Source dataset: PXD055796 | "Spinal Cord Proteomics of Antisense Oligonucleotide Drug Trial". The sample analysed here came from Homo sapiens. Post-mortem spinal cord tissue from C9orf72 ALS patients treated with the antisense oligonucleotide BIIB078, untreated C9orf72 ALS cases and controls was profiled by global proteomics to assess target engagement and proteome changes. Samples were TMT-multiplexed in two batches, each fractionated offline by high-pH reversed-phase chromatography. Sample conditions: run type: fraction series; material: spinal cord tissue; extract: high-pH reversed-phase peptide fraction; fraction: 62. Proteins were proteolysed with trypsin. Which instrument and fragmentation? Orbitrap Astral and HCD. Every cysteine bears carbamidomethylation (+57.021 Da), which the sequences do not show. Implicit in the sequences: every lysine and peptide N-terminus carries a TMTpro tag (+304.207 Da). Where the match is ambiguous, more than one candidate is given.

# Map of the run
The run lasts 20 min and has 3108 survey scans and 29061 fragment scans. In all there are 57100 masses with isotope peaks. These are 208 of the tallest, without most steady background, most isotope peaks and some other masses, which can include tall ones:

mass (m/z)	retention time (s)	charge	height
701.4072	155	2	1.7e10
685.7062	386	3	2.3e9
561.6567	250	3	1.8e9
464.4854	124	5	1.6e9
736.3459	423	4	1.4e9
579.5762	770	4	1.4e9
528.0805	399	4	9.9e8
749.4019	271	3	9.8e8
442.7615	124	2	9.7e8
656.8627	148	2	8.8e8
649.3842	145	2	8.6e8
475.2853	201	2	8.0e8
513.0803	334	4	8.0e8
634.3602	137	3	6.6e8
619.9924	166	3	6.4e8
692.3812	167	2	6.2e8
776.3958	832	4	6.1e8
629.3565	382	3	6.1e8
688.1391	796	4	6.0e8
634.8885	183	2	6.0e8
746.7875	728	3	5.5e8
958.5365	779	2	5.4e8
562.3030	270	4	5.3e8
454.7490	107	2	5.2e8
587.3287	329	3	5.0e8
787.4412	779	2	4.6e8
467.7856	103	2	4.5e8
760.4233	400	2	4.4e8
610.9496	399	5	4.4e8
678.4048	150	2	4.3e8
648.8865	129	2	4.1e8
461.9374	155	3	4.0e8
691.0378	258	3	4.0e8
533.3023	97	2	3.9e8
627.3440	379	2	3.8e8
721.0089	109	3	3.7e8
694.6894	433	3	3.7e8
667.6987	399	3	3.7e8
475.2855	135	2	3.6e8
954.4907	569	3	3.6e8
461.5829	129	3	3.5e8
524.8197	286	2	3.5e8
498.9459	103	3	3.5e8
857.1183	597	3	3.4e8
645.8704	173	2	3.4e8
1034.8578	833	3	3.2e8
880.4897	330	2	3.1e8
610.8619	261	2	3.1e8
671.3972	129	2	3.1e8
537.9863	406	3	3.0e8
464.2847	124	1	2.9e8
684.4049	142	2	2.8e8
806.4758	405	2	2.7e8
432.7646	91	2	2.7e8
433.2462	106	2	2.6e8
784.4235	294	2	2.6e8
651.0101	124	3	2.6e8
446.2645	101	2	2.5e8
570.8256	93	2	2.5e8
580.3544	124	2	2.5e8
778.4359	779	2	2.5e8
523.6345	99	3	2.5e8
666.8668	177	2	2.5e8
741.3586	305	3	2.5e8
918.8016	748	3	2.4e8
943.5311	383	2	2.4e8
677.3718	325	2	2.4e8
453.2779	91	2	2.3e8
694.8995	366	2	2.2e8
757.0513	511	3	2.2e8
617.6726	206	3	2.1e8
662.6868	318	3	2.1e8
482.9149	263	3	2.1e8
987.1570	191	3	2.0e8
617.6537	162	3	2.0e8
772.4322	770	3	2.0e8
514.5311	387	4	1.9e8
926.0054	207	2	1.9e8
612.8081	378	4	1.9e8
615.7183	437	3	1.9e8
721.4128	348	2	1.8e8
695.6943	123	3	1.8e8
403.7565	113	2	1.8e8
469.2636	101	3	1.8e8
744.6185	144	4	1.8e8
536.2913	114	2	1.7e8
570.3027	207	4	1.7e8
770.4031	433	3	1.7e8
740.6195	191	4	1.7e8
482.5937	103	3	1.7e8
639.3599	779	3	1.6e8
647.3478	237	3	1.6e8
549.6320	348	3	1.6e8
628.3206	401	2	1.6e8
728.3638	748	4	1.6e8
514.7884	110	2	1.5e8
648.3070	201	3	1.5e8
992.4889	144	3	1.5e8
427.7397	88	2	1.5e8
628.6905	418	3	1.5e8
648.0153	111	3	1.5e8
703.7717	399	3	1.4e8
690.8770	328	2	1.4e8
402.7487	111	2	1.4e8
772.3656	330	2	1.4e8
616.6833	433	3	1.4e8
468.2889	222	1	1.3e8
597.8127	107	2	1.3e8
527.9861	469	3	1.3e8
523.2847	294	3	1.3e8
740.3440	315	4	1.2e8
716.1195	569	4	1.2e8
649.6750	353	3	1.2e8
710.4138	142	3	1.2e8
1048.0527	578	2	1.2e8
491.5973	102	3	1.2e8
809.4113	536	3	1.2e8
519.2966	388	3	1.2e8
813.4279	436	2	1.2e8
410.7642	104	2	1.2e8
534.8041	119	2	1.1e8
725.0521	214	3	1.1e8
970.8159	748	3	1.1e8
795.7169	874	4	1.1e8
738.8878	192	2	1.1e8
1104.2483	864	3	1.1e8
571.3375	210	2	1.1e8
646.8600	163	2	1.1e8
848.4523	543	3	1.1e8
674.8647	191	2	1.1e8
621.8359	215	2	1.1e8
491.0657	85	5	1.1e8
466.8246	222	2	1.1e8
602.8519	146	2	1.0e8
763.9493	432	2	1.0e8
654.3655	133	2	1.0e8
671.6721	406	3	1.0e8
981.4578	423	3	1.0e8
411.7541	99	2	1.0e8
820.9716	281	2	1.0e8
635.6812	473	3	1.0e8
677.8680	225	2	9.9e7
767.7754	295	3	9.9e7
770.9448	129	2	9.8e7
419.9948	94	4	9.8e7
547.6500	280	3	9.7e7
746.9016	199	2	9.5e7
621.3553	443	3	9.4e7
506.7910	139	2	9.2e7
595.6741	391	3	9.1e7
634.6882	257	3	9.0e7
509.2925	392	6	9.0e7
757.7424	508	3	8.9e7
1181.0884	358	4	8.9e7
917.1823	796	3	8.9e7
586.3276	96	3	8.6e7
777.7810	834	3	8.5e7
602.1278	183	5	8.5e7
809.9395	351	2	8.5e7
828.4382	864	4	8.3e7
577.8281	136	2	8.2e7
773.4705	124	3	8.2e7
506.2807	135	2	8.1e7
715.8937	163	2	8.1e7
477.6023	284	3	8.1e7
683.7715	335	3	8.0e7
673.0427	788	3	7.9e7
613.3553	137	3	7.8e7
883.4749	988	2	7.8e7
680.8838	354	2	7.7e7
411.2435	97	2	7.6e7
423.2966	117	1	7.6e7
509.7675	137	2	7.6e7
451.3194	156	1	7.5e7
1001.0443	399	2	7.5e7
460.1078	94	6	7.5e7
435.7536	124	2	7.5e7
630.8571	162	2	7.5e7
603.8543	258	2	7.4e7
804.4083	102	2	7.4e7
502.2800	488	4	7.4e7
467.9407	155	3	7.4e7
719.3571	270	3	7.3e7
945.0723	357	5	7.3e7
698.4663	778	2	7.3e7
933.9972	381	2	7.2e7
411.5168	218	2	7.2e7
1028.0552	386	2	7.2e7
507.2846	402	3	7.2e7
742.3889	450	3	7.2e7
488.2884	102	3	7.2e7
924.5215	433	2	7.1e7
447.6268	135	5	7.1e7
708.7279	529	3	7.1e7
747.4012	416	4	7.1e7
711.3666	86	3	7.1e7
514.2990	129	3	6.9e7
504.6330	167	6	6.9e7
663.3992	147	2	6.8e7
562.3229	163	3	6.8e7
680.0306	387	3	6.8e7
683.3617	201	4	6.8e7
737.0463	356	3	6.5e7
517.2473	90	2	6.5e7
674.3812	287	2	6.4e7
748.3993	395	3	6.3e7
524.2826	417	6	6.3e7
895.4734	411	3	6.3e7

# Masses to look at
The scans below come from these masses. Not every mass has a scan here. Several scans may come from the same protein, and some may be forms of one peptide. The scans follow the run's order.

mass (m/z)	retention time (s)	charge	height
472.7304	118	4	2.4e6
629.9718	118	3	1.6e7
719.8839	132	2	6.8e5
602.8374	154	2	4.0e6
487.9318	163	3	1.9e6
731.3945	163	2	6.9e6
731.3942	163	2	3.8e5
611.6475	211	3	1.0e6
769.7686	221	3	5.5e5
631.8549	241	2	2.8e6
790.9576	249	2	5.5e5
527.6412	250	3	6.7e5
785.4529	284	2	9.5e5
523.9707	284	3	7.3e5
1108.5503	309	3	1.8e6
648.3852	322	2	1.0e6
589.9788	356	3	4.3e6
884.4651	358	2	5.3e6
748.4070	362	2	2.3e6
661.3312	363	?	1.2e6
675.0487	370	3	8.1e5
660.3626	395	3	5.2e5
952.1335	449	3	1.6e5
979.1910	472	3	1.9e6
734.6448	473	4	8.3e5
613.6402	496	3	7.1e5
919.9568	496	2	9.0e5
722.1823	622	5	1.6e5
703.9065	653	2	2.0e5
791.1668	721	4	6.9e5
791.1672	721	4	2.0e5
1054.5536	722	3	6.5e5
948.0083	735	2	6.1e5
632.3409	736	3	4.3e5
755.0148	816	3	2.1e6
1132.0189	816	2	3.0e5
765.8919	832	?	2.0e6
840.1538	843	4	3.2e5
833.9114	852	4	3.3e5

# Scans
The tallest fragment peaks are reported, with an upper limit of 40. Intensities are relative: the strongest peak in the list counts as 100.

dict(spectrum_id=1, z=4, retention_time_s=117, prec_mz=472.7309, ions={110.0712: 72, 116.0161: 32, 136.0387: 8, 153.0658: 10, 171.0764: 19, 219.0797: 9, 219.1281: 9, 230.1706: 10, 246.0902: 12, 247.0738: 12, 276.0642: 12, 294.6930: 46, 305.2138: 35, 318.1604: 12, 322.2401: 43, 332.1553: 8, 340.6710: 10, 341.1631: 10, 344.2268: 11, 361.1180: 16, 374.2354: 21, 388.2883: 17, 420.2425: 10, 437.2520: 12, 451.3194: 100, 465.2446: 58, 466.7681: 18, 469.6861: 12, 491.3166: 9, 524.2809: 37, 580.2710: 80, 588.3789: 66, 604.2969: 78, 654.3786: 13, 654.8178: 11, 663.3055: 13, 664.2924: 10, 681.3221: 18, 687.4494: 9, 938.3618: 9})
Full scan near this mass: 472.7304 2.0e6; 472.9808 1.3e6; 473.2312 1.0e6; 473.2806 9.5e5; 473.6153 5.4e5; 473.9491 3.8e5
Proposed peptide: CDTCDMNVHK - confident, 99%
From: Protein kinase C alpha type (PRKCA, P17252)
Ions assigned: 110.0712 [imm(H)] | 219.0797 [int. DM-CO] | 246.0902 [int. MN] | 247.0738 [int. DM] | 276.0642 [int. CD] | 294.6930 [y2 2+] | 305.2138 [whole tag] | 344.2268 [y3 2+] | 361.1180 [int. DMN] | 437.2520 [a1] | 451.3194 [y1] | 465.2446 [b1] | 466.7681 [y5 2+] | 524.2809 [y6 2+] | 580.2710 [b2] | 588.3789 [y2] | 604.2969 [y7 2+] | 654.8178 [y8 2+] | 663.3055 [b3-H2O] | 681.3221 [b3] | 687.4494 [y3] | 938.3618 [b5-H2O]

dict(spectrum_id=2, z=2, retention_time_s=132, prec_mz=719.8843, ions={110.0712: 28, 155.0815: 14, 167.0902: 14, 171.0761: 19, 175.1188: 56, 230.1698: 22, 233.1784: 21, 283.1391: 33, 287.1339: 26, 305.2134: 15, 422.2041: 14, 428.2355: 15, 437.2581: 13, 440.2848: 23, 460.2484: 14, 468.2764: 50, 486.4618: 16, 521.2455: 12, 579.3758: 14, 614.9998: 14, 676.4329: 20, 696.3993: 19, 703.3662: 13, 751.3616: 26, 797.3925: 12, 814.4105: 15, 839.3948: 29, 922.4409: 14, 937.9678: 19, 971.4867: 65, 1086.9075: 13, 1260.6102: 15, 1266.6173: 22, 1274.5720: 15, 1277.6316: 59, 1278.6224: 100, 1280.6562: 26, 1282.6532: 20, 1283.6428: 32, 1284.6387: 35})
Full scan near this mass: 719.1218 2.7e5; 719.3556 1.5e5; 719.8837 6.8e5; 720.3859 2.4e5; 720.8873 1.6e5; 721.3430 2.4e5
Proposed peptide: YPGQTQGLDR - tentative, 55%
From: Spermatogenesis-associated protein 2 (SPATA2, Q9UM82), if the peptide is right
Ions assigned: 175.1188 [y1] | 283.1391 [int. PGQ] | 287.1339 [int. GQT] | 305.2134 [whole tag] | 440.2848 [a1] | 460.2484 [y4] | 468.2764 [b1] | 971.4867 [y9]

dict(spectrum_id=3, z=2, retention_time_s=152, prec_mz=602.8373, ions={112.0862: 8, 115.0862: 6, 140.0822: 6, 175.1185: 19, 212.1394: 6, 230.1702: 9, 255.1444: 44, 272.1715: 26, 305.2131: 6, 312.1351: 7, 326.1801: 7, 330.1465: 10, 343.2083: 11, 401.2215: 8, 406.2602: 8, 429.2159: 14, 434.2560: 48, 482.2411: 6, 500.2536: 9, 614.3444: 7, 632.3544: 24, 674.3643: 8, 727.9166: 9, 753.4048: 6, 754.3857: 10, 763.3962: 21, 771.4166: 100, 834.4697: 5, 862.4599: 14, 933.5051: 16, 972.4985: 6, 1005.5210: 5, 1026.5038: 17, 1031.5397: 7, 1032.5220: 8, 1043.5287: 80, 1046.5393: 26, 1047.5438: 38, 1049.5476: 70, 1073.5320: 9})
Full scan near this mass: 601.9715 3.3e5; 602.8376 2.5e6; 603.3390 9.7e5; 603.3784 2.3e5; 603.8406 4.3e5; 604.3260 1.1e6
Proposed peptide: EPTMVAPR - confident, 99%
From: Inverted formin-2 (INF2, Q27J81)
Ions assigned: 112.0862 [imm(R-NH3)] | 175.1185 [y1] | 255.1444 [y2-NH3] | 272.1715 [y2] | 305.2131 [whole tag] | 312.1351 [int. PTM-H2O] | 326.1801 [y3-NH3] | 330.1465 [int. PTM] | 343.2083 [y3] | 406.2602 [a1] | 429.2159 [int. PTMV] | 434.2560 [b1] | 500.2536 [int. PTMVA] | 614.3444 [b3-H2O] | 632.3544 [b3] | 674.3643 [y6] | 753.4048 [y7-H2O] | 754.3857 [y7-NH3] | 763.3962 [b4] | 771.4166 [y7] | 834.4697 [a5] | 862.4599 [b5] | 933.5051 [b6]

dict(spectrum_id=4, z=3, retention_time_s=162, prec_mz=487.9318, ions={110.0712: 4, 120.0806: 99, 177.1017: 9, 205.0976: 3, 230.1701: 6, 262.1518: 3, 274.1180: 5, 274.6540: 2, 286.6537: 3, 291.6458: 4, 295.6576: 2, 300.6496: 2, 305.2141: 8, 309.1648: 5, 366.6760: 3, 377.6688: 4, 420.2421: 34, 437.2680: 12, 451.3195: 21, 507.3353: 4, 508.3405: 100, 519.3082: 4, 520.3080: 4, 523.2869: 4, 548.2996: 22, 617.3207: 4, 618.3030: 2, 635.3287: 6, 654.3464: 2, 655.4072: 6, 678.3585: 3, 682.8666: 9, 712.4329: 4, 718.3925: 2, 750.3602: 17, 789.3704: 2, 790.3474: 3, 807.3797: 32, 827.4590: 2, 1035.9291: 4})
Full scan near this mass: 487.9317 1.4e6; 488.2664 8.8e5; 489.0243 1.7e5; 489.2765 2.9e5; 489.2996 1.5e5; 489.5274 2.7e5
Proposed peptide: DQSDGFGK - confident, 99%
From: Scinderin (SCIN, Q9Y6U3)
Ions assigned: 120.0806 [imm(F)] | 177.1017 [int. GF-CO] | 205.0976 [int. GF] | 305.2141 [whole tag] | 420.2421 [b1] | 451.3195 [y1] | 508.3405 [y2] | 520.3080 [a2] | 548.2996 [b2] | 617.3207 [b3-H2O] | 618.3030 [b3-NH3] | 635.3287 [b3] | 655.4072 [y3] | 712.4329 [y4] | 750.3602 [b4] | 789.3704 [b5-H2O] | 790.3474 [b5-NH3] | 807.3797 [b5] | 827.4590 [y5]

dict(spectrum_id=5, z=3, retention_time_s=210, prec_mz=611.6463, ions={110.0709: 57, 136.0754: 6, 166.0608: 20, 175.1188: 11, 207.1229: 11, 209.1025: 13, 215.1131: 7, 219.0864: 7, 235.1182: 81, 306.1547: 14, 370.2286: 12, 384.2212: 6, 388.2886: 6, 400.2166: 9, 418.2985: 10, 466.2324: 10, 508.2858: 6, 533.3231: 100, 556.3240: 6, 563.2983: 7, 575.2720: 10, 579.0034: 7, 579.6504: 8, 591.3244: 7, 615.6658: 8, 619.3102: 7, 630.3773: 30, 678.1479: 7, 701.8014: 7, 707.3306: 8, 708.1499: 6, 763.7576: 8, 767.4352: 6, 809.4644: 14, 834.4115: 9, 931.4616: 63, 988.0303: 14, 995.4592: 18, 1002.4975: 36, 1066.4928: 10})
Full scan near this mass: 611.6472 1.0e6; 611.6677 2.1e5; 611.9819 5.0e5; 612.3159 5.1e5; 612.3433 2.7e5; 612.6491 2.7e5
Proposed peptide: IDPHAPNEM[Oxidation]LYGR - confident, 99%
From: Glutathione S-transferase LANCL1 (LANCL1, O43813)
Ions assigned: 110.0709 [imm(H)] | 136.0754 [imm(Y)] | 175.1188 [y1] | 215.1131 [y2-NH3] | 306.1547 [int. PHA] | 384.2212 [b4 2+] | 418.2985 [b1] | 508.2858 [y4] | 533.3231 [b2] | 591.3244 [y5-CH4SO] | 630.3773 [b3] | 767.4352 [b4] | 834.4115 [y7-CH4SO] | 931.4616 [y8-CH4SO] | 995.4592 [y8] | 1002.4975 [y9-CH4SO] | 1066.4928 [y9]

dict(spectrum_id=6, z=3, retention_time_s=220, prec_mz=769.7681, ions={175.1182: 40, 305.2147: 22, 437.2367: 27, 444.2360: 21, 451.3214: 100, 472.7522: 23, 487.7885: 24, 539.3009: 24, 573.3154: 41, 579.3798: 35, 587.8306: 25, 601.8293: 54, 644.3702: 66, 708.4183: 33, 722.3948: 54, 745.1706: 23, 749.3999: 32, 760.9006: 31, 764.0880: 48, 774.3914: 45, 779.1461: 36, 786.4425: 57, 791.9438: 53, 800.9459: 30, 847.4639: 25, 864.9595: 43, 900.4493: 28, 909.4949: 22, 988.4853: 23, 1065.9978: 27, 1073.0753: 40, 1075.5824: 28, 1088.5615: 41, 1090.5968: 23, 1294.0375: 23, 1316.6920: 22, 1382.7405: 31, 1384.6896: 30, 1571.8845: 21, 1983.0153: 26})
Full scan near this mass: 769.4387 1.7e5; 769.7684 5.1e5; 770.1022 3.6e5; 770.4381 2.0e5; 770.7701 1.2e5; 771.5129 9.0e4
Proposed peptide: QREELGQGLQGVEQK - confident, 99%
From: Cytoskeleton-associated protein 4 (CKAP4, Q07065)
Ions assigned: 305.2147 [whole tag] | 451.3214 [y1] | 487.7885 [y6-H2O 2+] | 573.3154 [b7 2+] | 579.3798 [y2] | 601.8293 [b8 2+] | 708.4183 [y3] | 722.3948 [b10 2+] | 764.0880 [precursor-NH3 3+] | 786.4425 [y12-H2O 2+] | 791.9438 [b12-NH3 2+] | 847.4639 [b4] | 864.9595 [b13 2+] | 1571.8845 [y12-H2O]

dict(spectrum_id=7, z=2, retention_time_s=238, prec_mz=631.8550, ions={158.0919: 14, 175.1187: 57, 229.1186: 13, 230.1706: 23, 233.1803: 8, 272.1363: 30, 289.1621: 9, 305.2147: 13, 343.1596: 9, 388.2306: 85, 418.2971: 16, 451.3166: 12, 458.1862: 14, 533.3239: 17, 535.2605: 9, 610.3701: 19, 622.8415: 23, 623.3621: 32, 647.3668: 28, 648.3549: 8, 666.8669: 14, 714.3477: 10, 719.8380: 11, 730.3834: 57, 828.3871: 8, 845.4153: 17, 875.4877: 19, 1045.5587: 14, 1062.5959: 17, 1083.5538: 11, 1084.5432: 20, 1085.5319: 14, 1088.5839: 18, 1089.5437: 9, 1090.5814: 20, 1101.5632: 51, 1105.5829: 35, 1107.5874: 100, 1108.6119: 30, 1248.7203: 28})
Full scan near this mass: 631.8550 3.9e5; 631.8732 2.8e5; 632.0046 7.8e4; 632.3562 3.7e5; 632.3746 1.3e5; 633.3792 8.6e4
Proposed peptide: IDNLDVNR - confident, 98%
From: PC4 and SFRS1-interacting protein (PSIP1, O75475)
Ions assigned: 158.0919 [y1-NH3] | 175.1187 [y1] | 229.1186 [int. LD] | 272.1363 [y2-NH3] | 289.1621 [y2] | 305.2147 [whole tag] | 343.1596 [int. DNL] | 388.2306 [y3] | 418.2971 [b1] | 458.1862 [int. DNLD] | 533.3239 [b2] | 622.8415 [precursor-H2O 2+] | 647.3668 [b3] | 730.3834 [y6] | 828.3871 [y7-NH3] | 845.4153 [y7] | 875.4877 [b5] | 1088.5839 [b7]

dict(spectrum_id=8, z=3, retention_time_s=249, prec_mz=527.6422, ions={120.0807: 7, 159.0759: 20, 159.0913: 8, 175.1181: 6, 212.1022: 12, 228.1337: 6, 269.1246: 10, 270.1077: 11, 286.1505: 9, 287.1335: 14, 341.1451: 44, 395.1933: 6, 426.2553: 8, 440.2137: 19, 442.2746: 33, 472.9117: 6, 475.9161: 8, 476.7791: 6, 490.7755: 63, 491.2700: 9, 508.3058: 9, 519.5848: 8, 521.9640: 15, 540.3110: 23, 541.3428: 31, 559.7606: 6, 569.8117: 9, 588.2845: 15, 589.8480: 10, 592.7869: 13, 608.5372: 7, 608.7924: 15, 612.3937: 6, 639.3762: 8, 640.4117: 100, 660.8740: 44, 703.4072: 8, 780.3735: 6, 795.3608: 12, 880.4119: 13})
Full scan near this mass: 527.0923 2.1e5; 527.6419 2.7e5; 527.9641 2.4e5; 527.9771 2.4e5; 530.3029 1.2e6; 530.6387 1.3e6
Proposed peptide: HVVPNEVVVQR[Deamidated] - fairly confident, 90%
From: Gelsolin (GSN, P06396)
Ions assigned: 159.0759 [y1-NH3] | 212.1022 [int. PN] | 228.1337 [int. VQ] | 286.1505 [y2-H2O] | 287.1335 [y2-NH3] | 341.1451 [int. PNE] | 426.2553 [b5 2+] | 440.2137 [int. VPNE] | 442.2746 [b1] | 490.7755 [b6 2+] | 521.9640 [precursor-NH3 3+] | 540.3110 [b7 2+] | 541.3428 [b2] | 589.8480 [b8 2+] | 639.3762 [b9 2+] | 640.4117 [b3] | 703.4072 [b10 2+]

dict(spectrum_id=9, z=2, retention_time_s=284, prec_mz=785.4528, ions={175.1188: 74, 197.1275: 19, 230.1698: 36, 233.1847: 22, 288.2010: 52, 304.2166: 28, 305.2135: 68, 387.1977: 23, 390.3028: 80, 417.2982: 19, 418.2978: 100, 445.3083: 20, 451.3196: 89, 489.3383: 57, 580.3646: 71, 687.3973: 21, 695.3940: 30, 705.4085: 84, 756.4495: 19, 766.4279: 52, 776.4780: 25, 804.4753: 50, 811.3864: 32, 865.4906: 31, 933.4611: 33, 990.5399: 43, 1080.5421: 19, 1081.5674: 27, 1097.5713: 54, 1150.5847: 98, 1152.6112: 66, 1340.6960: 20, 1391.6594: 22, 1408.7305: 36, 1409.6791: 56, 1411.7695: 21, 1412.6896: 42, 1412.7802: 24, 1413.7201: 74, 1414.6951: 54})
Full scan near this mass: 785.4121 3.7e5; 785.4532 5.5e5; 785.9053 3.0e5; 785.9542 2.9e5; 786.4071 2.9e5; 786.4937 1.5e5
Proposed peptide: IASEVADEK - confident, 99%
From: Glycerol-3-phosphate dehydrogenase [NAD(+)], cytoplasmic (GPD1, P21695)
Ions assigned: 305.2135 [whole tag] | 390.3028 [a1] | 418.2978 [b1] | 451.3196 [y1] | 489.3383 [b2] | 580.3646 [y2] | 687.3973 [b4-H2O] | 695.3940 [y3] | 705.4085 [b4] | 766.4279 [y4] | 776.4780 [a5] | 804.4753 [b5] | 865.4906 [y5] | 990.5399 [b7] | 1081.5674 [y7] | 1152.6112 [y8]

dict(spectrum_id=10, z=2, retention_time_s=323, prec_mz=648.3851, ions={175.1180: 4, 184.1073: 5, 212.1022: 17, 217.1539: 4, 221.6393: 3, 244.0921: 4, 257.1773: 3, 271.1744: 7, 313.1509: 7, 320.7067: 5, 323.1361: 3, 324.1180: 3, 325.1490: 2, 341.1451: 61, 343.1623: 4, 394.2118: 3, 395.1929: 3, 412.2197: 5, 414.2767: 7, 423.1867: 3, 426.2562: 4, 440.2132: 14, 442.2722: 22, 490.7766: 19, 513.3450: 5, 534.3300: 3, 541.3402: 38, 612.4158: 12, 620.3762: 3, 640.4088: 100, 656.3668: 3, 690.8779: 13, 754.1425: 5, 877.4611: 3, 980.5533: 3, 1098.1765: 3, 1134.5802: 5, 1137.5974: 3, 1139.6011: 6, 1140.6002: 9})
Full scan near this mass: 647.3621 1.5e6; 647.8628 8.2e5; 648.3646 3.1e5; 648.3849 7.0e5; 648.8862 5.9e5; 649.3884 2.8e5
Compared with scan 8, this peptide measures about 285.15 Da lighter. Shared peaks include scan 8's b1, b2, b3, b5 2+ and b6 2+.
Proposed peptide: HVVPNEVVV - confident, 99%
From: Gelsolin (GSN, P06396)
Ions assigned: 184.1073 [int. PN-CO] | 212.1022 [int. PN] | 217.1539 [y2] | 244.0921 [int. NE] | 323.1361 [int. PNE-H2O] | 325.1490 [int. NEV-H2O] | 341.1451 [int. PNE] | 343.1623 [int. NEV] | 414.2767 [a1] | 426.2562 [b5 2+] | 440.2132 [int. VPNE] | 442.2722 [b1] | 490.7766 [b6 2+] | 513.3450 [a2] | 541.3402 [b2] | 612.4158 [a3] | 640.4088 [b3] | 980.5533 [b6]

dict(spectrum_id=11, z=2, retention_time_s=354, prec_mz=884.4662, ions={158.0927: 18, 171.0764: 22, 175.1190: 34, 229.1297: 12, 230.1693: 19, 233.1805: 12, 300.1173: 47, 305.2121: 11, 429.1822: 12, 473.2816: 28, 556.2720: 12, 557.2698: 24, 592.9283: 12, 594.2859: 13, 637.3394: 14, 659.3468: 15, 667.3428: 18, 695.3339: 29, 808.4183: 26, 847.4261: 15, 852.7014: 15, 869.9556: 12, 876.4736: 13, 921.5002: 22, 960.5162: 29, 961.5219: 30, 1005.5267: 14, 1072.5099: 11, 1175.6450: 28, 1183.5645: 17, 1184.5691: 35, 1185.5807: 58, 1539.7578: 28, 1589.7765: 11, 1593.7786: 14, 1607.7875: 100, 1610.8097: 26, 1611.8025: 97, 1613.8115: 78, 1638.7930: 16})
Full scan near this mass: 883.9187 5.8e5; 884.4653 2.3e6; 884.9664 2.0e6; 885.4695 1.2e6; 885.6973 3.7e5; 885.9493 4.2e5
Proposed peptide: CETILTSGENLAR - confident, 99%
From: Glutathione S-transferase LANCL1 (LANCL1, O43813)
Ions assigned: 158.0927 [y1-NH3] | 175.1190 [y1] | 229.1297 [y2-NH3] | 305.2121 [whole tag] | 473.2816 [y4] | 594.2859 [b2] | 659.3468 [y6] | 667.3428 [a3] | 695.3339 [b3] | 808.4183 [b4] | 847.4261 [y8] | 921.5002 [b5] | 960.5162 [y9] | 961.5219 [y9 isotope]

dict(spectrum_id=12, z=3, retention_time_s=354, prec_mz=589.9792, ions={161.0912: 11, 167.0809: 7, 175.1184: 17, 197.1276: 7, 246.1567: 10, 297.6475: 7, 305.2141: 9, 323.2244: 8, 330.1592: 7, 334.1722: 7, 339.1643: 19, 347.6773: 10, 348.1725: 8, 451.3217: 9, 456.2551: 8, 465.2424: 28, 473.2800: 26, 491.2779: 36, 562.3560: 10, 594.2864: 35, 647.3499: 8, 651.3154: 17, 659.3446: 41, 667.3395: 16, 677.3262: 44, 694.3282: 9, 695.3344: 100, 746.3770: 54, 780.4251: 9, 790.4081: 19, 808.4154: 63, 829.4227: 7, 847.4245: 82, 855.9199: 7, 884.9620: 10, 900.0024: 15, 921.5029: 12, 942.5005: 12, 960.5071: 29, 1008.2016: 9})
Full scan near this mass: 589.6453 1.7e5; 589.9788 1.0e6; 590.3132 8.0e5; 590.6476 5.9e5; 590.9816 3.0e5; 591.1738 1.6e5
Same neutral mass as scan 11, in a different charge state and at about the same time. Recurring here: scan 11's b3, b4, b5, y1, y4, y6, y8 and y9.
Proposed peptide: CETILTSGENLAR - confident, 99%
From: Glutathione S-transferase LANCL1 (LANCL1, O43813)
Ions assigned: 175.1184 [y1] | 246.1567 [y2] | 305.2141 [whole tag] | 456.2551 [y4-NH3] | 465.2424 [b1] | 473.2800 [y4] | 594.2864 [b2] | 659.3446 [y6] | 667.3395 [a3] | 677.3262 [b3-H2O] | 695.3344 [b3] | 746.3770 [y7] | 780.4251 [a4] | 790.4081 [b4-H2O] | 808.4154 [b4] | 847.4245 [y8] | 921.5029 [b5] | 942.5005 [y9-H2O] | 960.5071 [y9]

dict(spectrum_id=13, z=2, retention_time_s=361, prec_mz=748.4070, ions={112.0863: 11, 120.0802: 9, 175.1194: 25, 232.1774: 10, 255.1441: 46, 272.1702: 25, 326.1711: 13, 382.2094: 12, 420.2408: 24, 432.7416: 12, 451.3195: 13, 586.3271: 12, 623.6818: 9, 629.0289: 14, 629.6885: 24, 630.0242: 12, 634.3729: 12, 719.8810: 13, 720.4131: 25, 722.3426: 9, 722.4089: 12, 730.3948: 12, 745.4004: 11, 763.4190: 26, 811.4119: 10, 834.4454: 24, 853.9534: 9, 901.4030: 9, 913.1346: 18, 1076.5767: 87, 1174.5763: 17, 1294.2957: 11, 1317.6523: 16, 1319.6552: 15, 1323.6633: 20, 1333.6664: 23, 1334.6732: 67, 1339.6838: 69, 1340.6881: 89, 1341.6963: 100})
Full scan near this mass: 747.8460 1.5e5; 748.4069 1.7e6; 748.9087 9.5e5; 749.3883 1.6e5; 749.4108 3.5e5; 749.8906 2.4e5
Proposed peptide: DEITFVSGAPR - confident, 99%
From: Integrin alpha-6 (ITGA6, P23229)
Ions assigned: 112.0863 [imm(R-NH3)] | 120.0802 [imm(F)] | 175.1194 [y1] | 255.1441 [y2-NH3] | 272.1702 [y2] | 420.2408 [b1] | 586.3271 [y6] | 634.3729 [a3] | 745.4004 [b4-H2O] | 763.4190 [b4] | 834.4454 [y8] | 1076.5767 [y10]

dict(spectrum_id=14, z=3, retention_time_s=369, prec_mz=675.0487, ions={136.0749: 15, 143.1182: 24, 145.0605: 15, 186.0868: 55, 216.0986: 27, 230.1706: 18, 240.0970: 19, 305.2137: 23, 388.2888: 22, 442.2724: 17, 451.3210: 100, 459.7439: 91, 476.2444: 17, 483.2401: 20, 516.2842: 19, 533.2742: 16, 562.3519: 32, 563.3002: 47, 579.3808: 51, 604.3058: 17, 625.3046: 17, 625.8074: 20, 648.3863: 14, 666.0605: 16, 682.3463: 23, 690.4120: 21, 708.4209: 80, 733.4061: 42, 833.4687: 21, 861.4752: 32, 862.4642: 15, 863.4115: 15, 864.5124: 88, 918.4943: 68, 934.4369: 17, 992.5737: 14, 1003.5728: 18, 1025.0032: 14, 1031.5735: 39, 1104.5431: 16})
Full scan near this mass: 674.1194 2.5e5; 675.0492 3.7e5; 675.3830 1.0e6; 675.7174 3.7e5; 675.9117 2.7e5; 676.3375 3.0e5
Relative to scan 6, this peptide measures about 284.16 Da lighter. The peaks in common include scan 6's y1, y2 and y3. Shifted by that mass: that scan's b4 to 563.3002 (b2 here).
Proposed peptide: EELGQGLQGVEQK - confident, 99%
From: Cytoskeleton-associated protein 4 (CKAP4, Q07065)
Ions assigned: 186.0868 [int. GQ] | 305.2137 [whole tag] | 451.3210 [y1] | 562.3519 [y2-NH3] | 563.3002 [b2] | 579.3808 [y2] | 648.3863 [a3] | 690.4120 [y3-H2O] | 708.4209 [y3] | 733.4061 [b4] | 833.4687 [a5] | 861.4752 [b5] | 864.5124 [y5] | 918.4943 [b6] | 992.5737 [y6] | 1003.5728 [a7] | 1031.5735 [b7]

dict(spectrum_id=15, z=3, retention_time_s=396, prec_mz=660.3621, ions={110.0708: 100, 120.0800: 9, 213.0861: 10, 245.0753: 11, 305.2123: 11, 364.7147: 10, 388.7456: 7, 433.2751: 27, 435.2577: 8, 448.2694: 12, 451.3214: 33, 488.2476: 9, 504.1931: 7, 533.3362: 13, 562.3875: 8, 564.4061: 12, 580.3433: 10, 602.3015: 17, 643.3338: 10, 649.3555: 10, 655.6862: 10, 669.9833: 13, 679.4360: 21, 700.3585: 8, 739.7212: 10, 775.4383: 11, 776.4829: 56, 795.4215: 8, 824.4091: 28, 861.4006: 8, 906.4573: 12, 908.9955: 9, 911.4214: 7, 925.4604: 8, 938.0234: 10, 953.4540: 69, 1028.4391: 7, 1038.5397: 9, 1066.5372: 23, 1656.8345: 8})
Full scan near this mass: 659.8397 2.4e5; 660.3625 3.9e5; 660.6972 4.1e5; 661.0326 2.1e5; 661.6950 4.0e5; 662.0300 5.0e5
Proposed peptide: QFEDELHPDLK - confident, 99%
From: Peptidyl-prolyl cis-trans isomerase-like 1 (PPIL1, Q9Y3C6)
Ions assigned: 110.0708 [imm(H)] | 120.0800 [imm(F)] | 213.0861 [int. PD] | 245.0753 [int. ED] | 305.2123 [whole tag] | 388.7456 [y4 2+] | 433.2751 [b1] | 448.2694 [y5-H2O 2+] | 451.3214 [y1] | 564.4061 [y2] | 580.3433 [b2] | 602.3015 [b7 2+] | 679.4360 [y3] | 776.4829 [y4] | 824.4091 [b4] | 925.4604 [a5] | 953.4540 [b5] | 1038.5397 [a6] | 1066.5372 [b6]

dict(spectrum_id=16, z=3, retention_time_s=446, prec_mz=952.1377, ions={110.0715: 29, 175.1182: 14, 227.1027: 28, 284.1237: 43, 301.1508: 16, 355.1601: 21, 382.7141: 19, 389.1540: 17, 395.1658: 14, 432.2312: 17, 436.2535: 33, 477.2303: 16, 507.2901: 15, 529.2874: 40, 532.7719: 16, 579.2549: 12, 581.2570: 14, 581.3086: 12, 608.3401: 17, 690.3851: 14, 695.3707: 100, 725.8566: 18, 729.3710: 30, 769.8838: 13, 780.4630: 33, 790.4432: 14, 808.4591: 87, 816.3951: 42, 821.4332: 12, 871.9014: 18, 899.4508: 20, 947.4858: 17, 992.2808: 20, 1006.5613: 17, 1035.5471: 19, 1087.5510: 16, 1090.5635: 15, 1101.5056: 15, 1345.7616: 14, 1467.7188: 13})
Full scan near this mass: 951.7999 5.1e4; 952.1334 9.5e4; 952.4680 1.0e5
Proposed peptide: MATSIPEPEGAAAATAQHSAEPWAR - fairly confident, 90%
From: Melanoma-associated antigen D4 (MAGED4, Q96JG8)
Ions assigned: 110.0715 [imm(H)] | 175.1182 [y1] | 227.1027 [int. PE] | 284.1237 [int. PEG] | 301.1508 [int. TAQ] | 355.1601 [int. PEGA] | 432.2312 [y3] | 436.2535 [b1] | 477.2303 [y8 2+] | 507.2901 [b2] | 529.2874 [y4] | 581.2570 [int. PEPEGA] | 608.3401 [b3] | 695.3707 [b4] | 729.3710 [y6] | 780.4630 [a5] | 790.4432 [b5-H2O] | 808.4591 [b5] | 816.3951 [y7]

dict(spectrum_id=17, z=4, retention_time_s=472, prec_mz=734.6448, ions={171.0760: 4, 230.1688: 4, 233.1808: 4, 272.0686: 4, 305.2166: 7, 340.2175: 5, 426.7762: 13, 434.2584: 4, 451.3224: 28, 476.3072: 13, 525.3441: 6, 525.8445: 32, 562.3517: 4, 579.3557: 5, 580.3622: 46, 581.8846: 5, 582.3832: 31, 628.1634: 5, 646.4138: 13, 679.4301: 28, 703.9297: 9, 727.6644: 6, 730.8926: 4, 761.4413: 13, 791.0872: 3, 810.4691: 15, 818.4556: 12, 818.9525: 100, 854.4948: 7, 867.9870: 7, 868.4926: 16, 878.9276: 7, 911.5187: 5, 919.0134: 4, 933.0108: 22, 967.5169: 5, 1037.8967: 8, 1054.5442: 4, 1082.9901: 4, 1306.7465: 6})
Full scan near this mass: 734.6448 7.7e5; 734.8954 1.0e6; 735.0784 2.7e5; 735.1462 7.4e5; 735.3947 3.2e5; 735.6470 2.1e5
Proposed peptide: KDVVIQDDDVECTMVEK - confident, 99%
From: Protein kinase C alpha type (PRKCA, P17252) (or a close relative)
Ions assigned: 305.2166 [whole tag] | 340.2175 [y3 2+] | 426.7762 [b2 2+] | 451.3224 [y1] | 476.3072 [b3 2+] | 525.8445 [b4 2+] | 562.3517 [y2-H2O] | 580.3622 [y2] | 582.3832 [b5 2+] | 646.4138 [b6 2+] | 679.4301 [y3] | 703.9297 [b7 2+] | 761.4413 [b8 2+] | 810.4691 [y4] | 818.9525 [b9 2+] | 868.4926 [b10 2+] | 911.5187 [y5] | 933.0108 [b11 2+]

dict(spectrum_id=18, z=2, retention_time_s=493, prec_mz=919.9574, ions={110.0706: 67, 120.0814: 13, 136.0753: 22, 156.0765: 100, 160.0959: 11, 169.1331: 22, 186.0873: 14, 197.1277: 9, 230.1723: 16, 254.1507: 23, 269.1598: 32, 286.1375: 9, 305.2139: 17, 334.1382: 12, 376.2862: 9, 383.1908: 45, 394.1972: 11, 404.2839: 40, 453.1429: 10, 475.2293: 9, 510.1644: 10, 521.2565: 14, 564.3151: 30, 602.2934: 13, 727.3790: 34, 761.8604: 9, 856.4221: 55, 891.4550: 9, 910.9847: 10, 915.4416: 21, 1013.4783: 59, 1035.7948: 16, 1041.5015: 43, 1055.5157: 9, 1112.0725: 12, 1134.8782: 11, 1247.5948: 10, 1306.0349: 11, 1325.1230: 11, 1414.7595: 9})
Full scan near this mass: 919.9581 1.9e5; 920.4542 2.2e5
Proposed peptide: VCYEGQPVGEFIH - confident, 99%
From: Glycerol-3-phosphate dehydrogenase [NAD(+)], cytoplasmic (GPD1, P21695)
Ions assigned: 110.0706 [imm(H)] | 120.0814 [imm(F)] | 136.0753 [imm(Y)] | 156.0765 [y1] | 169.1331 [int. PV-CO] | 186.0873 [int. GQ] | 197.1277 [int. PV] | 254.1507 [int. PVG] | 269.1598 [y2] | 305.2139 [whole tag] | 334.1382 [int. GEF] | 376.2862 [a1] | 383.1908 [int. PVGE] | 404.2839 [b1] | 453.1429 [int. CYE] | 510.1644 [int. CYEG] | 564.3151 [b2] | 602.2934 [y5] | 727.3790 [b3] | 856.4221 [b4] | 1041.5015 [b6]

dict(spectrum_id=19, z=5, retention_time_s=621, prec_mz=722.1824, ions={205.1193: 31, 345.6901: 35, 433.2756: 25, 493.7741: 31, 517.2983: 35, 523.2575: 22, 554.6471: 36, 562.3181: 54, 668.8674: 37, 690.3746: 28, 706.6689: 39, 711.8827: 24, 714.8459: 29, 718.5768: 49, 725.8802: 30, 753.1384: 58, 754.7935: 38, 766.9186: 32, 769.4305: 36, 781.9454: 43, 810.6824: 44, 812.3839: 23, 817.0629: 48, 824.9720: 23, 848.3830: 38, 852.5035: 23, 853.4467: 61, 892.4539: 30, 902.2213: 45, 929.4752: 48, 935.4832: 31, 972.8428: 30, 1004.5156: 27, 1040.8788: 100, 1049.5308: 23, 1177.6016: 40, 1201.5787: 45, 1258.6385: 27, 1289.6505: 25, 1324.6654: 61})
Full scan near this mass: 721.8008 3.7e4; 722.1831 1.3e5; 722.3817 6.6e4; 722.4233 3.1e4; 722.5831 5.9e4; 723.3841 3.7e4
Proposed peptide: QEQLQLINNQLREEDDKWQDDLAR at M+1 - tentative, 60%
From: LIM and calponin homology domains-containing protein 1 (LIMCH1, Q9UPQ0), if the peptide is right
Ions assigned: 433.2756 [b1] | 562.3181 [b2] | 690.3746 [b3] | 718.5768 [precursor-NH3 5+] | 725.8802 [y9 2+] | 817.0629 [y17 3+] | 892.4539 [y19 3+] | 902.2213 [precursor 4+] | 972.8428 [y21 3+]

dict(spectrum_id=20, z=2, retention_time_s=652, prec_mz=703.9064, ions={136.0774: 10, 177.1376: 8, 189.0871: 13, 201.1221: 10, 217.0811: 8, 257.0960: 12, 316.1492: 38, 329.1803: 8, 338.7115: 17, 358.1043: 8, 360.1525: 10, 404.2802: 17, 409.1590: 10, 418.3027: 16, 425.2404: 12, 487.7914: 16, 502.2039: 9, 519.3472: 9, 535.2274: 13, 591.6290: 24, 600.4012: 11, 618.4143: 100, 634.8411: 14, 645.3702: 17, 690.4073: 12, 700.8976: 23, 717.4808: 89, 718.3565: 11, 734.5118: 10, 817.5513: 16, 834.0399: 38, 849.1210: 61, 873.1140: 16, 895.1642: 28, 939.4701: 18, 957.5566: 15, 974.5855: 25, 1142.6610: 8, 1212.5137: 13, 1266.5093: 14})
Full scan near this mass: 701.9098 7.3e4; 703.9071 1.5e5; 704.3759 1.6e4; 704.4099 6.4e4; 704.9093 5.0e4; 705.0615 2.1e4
Proposed peptide: ITVVQEVDTV - confident, 98%
From: Glycerol-3-phosphate dehydrogenase [NAD(+)], cytoplasmic (GPD1, P21695)
Ions assigned: 201.1221 [y2-H2O] | 316.1492 [y3-H2O] | 418.3027 [b1] | 519.3472 [b2] | 600.4012 [b3-H2O] | 618.4143 [b3] | 717.4808 [b4] | 957.5566 [b6-NH3] | 974.5855 [b6]

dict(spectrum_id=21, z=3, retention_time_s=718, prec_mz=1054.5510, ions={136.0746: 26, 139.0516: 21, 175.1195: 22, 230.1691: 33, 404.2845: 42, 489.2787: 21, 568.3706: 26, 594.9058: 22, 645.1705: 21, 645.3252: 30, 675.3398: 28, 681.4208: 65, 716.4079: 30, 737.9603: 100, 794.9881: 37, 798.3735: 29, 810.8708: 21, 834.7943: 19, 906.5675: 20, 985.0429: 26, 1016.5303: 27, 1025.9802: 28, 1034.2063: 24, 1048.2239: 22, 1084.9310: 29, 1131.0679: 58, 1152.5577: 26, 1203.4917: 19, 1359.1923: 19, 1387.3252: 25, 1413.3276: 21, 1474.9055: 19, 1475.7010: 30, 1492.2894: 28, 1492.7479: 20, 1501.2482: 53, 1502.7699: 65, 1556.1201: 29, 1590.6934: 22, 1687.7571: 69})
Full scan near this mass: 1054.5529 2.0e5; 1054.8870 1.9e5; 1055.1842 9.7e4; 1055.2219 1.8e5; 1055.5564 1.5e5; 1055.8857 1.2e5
Proposed peptide: VLGEKPELPDGGDDDDIIADISNR - fairly confident, 90%
From: Scinderin (SCIN, Q9Y6U3)
Ions assigned: 175.1195 [y1] | 404.2845 [b1] | 489.2787 [y4] | 568.3706 [b5 2+] | 675.3398 [y6] | 681.4208 [b7 2+] | 737.9603 [b8 2+] | 1016.5303 [y9] | 1131.0679 [b16 2+] | 1474.9055 [b8] | 1590.6934 [y15] | 1687.7571 [y16]

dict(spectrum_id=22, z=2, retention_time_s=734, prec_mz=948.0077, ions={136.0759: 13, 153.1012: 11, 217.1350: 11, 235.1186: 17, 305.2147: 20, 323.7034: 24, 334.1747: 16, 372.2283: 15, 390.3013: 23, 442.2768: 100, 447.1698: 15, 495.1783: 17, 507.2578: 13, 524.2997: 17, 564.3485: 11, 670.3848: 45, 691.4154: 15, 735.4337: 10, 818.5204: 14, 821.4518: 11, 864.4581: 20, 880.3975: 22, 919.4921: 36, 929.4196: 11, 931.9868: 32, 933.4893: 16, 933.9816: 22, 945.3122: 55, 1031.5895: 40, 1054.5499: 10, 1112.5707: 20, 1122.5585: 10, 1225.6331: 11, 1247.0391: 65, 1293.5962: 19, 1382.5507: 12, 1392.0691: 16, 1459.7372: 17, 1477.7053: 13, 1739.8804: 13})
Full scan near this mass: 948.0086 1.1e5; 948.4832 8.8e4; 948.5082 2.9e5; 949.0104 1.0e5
Proposed peptide: LTSEEVFDLDGIPR - fairly confident, 90%
From: Serine/threonine-protein phosphatase 2B catalytic subunit beta isoform (PPP3CB, P16298)
Ions assigned: 305.2147 [whole tag] | 390.3013 [a1] | 442.2768 [y4] | 447.1698 [int. TSEE] | 670.3848 [y6] | 735.4337 [b4] | 864.4581 [b5] | 1225.6331 [b8] | 1477.7053 [y13]

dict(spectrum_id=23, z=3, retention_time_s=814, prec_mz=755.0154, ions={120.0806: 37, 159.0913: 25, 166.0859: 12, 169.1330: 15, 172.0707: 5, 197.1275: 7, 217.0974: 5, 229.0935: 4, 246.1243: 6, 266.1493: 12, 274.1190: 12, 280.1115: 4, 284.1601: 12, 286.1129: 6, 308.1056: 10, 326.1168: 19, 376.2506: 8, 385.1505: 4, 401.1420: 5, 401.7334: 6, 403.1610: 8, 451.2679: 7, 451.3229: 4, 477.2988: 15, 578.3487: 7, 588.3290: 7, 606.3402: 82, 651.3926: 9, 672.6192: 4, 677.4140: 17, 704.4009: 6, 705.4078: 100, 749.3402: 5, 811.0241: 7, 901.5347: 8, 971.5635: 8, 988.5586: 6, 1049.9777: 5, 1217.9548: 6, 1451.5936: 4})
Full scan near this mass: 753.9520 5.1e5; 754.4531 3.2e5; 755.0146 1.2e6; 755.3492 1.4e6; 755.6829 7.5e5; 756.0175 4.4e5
Proposed peptide: ATEVPVSWESFNNGDCF - confident, 99%
From: Gelsolin (GSN, P06396)
Ions assigned: 120.0806 [imm(F)] | 159.0913 [imm(W)] | 166.0859 [y1] | 169.1330 [int. VP-CO] | 172.0707 [int. NG] | 197.1275 [int. VP] | 229.0935 [int. NN] | 246.1243 [int. SW-CO] | 266.1493 [int. PVS-H2O] | 274.1190 [int. SW] | 284.1601 [int. PVS] | 286.1129 [int. NNG] | 308.1056 [y2-H2O] | 326.1168 [y2] | 376.2506 [b1] | 385.1505 [int. SWE-H2O] | 401.1420 [int. NNGD] | 403.1610 [int. SWE] | 477.2988 [b2] | 578.3487 [a3] | 588.3290 [b3-H2O] | 606.3402 [b3] | 677.4140 [a4] | 705.4078 [b4] | 749.3402 [precursor-NH3 3+] | 901.5347 [b6] | 988.5586 [b7]

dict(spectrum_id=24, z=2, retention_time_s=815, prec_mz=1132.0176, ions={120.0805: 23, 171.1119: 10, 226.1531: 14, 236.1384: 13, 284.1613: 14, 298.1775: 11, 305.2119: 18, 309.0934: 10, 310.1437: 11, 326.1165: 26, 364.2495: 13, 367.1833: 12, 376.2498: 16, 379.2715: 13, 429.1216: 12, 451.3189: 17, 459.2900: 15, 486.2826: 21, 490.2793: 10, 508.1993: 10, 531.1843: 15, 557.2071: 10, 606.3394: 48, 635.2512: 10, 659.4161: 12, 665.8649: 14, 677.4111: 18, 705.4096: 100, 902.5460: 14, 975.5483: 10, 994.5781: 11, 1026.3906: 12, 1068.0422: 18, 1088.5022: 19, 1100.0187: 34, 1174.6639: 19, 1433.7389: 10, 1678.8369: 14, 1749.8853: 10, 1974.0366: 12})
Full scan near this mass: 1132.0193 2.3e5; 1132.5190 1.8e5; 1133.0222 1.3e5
Same neutral mass as scan 23, at another charge and at about the same time. The peaks in common include that scan's b1, b3, b4 and y2.
Proposed peptide: ATEVPVSWESFNNGDCF - fairly confident, 85%
From: Gelsolin (GSN, P06396)
Ions assigned: 120.0805 [imm(F)] | 284.1613 [int. PVS] | 305.2119 [whole tag] | 326.1165 [y2] | 376.2498 [b1] | 459.2900 [b2-H2O] | 606.3394 [b3] | 677.4111 [a4] | 705.4096 [b4]

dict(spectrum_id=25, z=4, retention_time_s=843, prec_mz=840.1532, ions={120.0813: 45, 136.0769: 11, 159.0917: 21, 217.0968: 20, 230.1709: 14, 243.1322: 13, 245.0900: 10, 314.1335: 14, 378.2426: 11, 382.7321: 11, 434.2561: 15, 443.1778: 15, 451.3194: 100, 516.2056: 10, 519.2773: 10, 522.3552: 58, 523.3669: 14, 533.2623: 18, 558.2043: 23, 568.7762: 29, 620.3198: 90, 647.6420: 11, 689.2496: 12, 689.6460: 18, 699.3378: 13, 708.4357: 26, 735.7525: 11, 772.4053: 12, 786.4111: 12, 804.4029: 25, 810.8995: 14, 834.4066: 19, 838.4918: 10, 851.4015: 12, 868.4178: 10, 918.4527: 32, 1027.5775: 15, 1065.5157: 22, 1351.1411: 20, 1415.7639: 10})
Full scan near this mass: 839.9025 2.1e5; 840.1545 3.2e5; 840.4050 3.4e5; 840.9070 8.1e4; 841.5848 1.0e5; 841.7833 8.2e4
Proposed peptide: EADPSNFANFSAYPSEEDMIEWAK at M+1 - fairly confident, 90%
From: Epidermal growth factor receptor substrate 15 (EPS15, P42566)
Ions assigned: 120.0813 [imm(F)] | 136.0769 [imm(Y)] | 159.0917 [imm(W)] | 243.1322 [int. IE] | 314.1335 [int. PSE] | 434.2561 [b1] | 443.1778 [int. PSEE] | 451.3194 [y1] | 522.3552 [y2] | 558.2043 [int. PSEED] | 620.3198 [b3] | 708.4357 [y3] | 804.4029 [b5] | 810.8995 [y11-H2O 2+] | 918.4527 [b6] | 1065.5157 [b7]

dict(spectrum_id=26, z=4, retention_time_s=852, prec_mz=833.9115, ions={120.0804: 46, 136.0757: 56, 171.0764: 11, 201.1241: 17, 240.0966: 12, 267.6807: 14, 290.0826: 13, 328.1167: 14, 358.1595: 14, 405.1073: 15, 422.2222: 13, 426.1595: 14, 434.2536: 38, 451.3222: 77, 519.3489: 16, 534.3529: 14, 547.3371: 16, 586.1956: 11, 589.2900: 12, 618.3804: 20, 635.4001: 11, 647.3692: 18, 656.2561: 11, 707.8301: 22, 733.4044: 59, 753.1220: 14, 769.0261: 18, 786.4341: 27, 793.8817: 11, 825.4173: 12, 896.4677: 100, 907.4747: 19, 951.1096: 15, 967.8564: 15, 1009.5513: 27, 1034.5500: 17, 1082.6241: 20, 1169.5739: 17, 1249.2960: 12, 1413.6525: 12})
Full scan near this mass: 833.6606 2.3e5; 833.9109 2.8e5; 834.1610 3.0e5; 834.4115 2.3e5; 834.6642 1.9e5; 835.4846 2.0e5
Proposed peptide: ELADYLCEDAQQLSLEDTFSTM[Oxidation]K at M+1 - confident, 99%
From: Inverted formin-2 (INF2, Q27J81)
Ions assigned: 120.0804 [imm(F)] | 136.0757 [imm(Y)] | 201.1241 [int. LS] | 290.0826 [int. CE] | 358.1595 [int. LED] | 405.1073 [int. CED] | 434.2536 [b1] | 451.3222 [y1] | 519.3489 [a2] | 534.3529 [y2-CH4SO] | 547.3371 [b2] | 618.3804 [b3] | 635.4001 [y3-CH4SO] | 733.4044 [b4] | 786.4341 [y4] | 896.4677 [b5] | 1009.5513 [b6] | 1034.5500 [y6] | 1169.5739 [b7] | 1413.6525 [b9]

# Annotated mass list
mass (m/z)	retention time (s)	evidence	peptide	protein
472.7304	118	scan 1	CDTCDMNVHK	PRKCA
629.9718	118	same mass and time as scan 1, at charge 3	CDTCDMNVHK	PRKCA
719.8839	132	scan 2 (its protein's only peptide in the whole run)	YPGQTQGLDR (uncertain)	SPATA2, if the peptide is right (rests on one peptide)
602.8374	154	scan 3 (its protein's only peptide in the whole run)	EPTMVAPR	INF2 (rests on one peptide)
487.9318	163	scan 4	DQSDGFGK	SCIN
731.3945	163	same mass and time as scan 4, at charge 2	DQSDGFGK	SCIN
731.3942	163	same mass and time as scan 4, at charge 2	DQSDGFGK	SCIN
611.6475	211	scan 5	IDPHAPNEM[Oxidation]LYGR	LANCL1
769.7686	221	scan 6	QREELGQGLQGVEQK	CKAP4
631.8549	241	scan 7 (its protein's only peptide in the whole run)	IDNLDVNR	PSIP1 (rests on one peptide)
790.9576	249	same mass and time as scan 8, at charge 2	HVVPNEVVVQR[Deamidated]	GSN
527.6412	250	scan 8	HVVPNEVVVQR[Deamidated]	GSN
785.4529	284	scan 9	IASEVADEK	GPD1
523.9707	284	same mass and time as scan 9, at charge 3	IASEVADEK	GPD1
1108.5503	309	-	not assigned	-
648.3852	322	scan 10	HVVPNEVVV	GSN
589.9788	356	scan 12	CETILTSGENLAR	LANCL1
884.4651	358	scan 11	CETILTSGENLAR	LANCL1
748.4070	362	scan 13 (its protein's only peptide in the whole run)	DEITFVSGAPR	ITGA6 (rests on one peptide)
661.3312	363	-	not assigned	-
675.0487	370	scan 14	EELGQGLQGVEQK	CKAP4
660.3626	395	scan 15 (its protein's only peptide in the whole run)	QFEDELHPDLK	PPIL1 (rests on one peptide)
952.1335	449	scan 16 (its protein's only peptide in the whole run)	MATSIPEPEGAAAATAQHSAEPWAR	MAGED4 (rests on one peptide)
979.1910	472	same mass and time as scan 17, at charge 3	KDVVIQDDDVECTMVEK	PRKCA (or a close relative)
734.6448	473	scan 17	KDVVIQDDDVECTMVEK	PRKCA (or a close relative)
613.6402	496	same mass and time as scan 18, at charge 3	VCYEGQPVGEFIH	GPD1
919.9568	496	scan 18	VCYEGQPVGEFIH	GPD1
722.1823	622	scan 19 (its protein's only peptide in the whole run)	QEQLQLINNQLREEDDKWQDDLAR at M+1 (uncertain)	LIMCH1, if the peptide is right (rests on one peptide)
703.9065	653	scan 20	ITVVQEVDTV	GPD1
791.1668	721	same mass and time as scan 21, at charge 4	VLGEKPELPDGGDDDDIIADISNR	SCIN
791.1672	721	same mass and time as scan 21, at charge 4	VLGEKPELPDGGDDDDIIADISNR	SCIN
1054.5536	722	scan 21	VLGEKPELPDGGDDDDIIADISNR	SCIN
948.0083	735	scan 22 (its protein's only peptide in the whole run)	LTSEEVFDLDGIPR	PPP3CB (rests on one peptide)
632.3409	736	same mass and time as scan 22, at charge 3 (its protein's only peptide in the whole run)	LTSEEVFDLDGIPR	PPP3CB (rests on one peptide)
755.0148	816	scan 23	ATEVPVSWESFNNGDCF	GSN
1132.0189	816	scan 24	ATEVPVSWESFNNGDCF	GSN
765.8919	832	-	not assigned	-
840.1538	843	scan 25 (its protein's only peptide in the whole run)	EADPSNFANFSAYPSEEDMIEWAK at M+1	EPS15 (rests on one peptide)
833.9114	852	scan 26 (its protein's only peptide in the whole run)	ELADYLCEDAQQLSLEDTFSTM[Oxidation]K at M+1	INF2 (rests on one peptide)

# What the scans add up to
- Scans 1 and 17: 2 peptides of Protein kinase C alpha type (PRKCA, P17252). These scans cover residues 132-141 and 372-388 of its 672 residues. 1 of the peptides could also come from a close relative.
- Scans 3 and 26: 2 peptides of Inverted formin-2 (INF2, Q27J81). These scans cover residues 615-622 and 892-914 of its 1249 residues.
- Scans 4 and 21: 2 peptides of Scinderin (SCIN, Q9Y6U3). These scans cover residues 223-246 and 351-358 of its 715 residues.
- Scans 5, 11 and 12: 2 peptides of Glutathione S-transferase LANCL1 (LANCL1, O43813). These scans cover residues 143-155 and 183-195 of its 399 residues.
- Scans 6 and 14: 2 peptides of Cytoskeleton-associated protein 4 (CKAP4, Q07065). These scans cover residues 147-161 of its 602 residues.
- Scans 8, 10, 23 and 24: 3 peptides of Gelsolin (GSN, P06396). These scans cover residues 178-188 and 200-216 of its 782 residues.
- Scans 9, 18 and 20: 3 peptides of Glycerol-3-phosphate dehydrogenase [NAD(+)], cytoplasmic (GPD1, P21695). These scans cover residues 152-160, 188-197 and 328-340 of its 349 residues.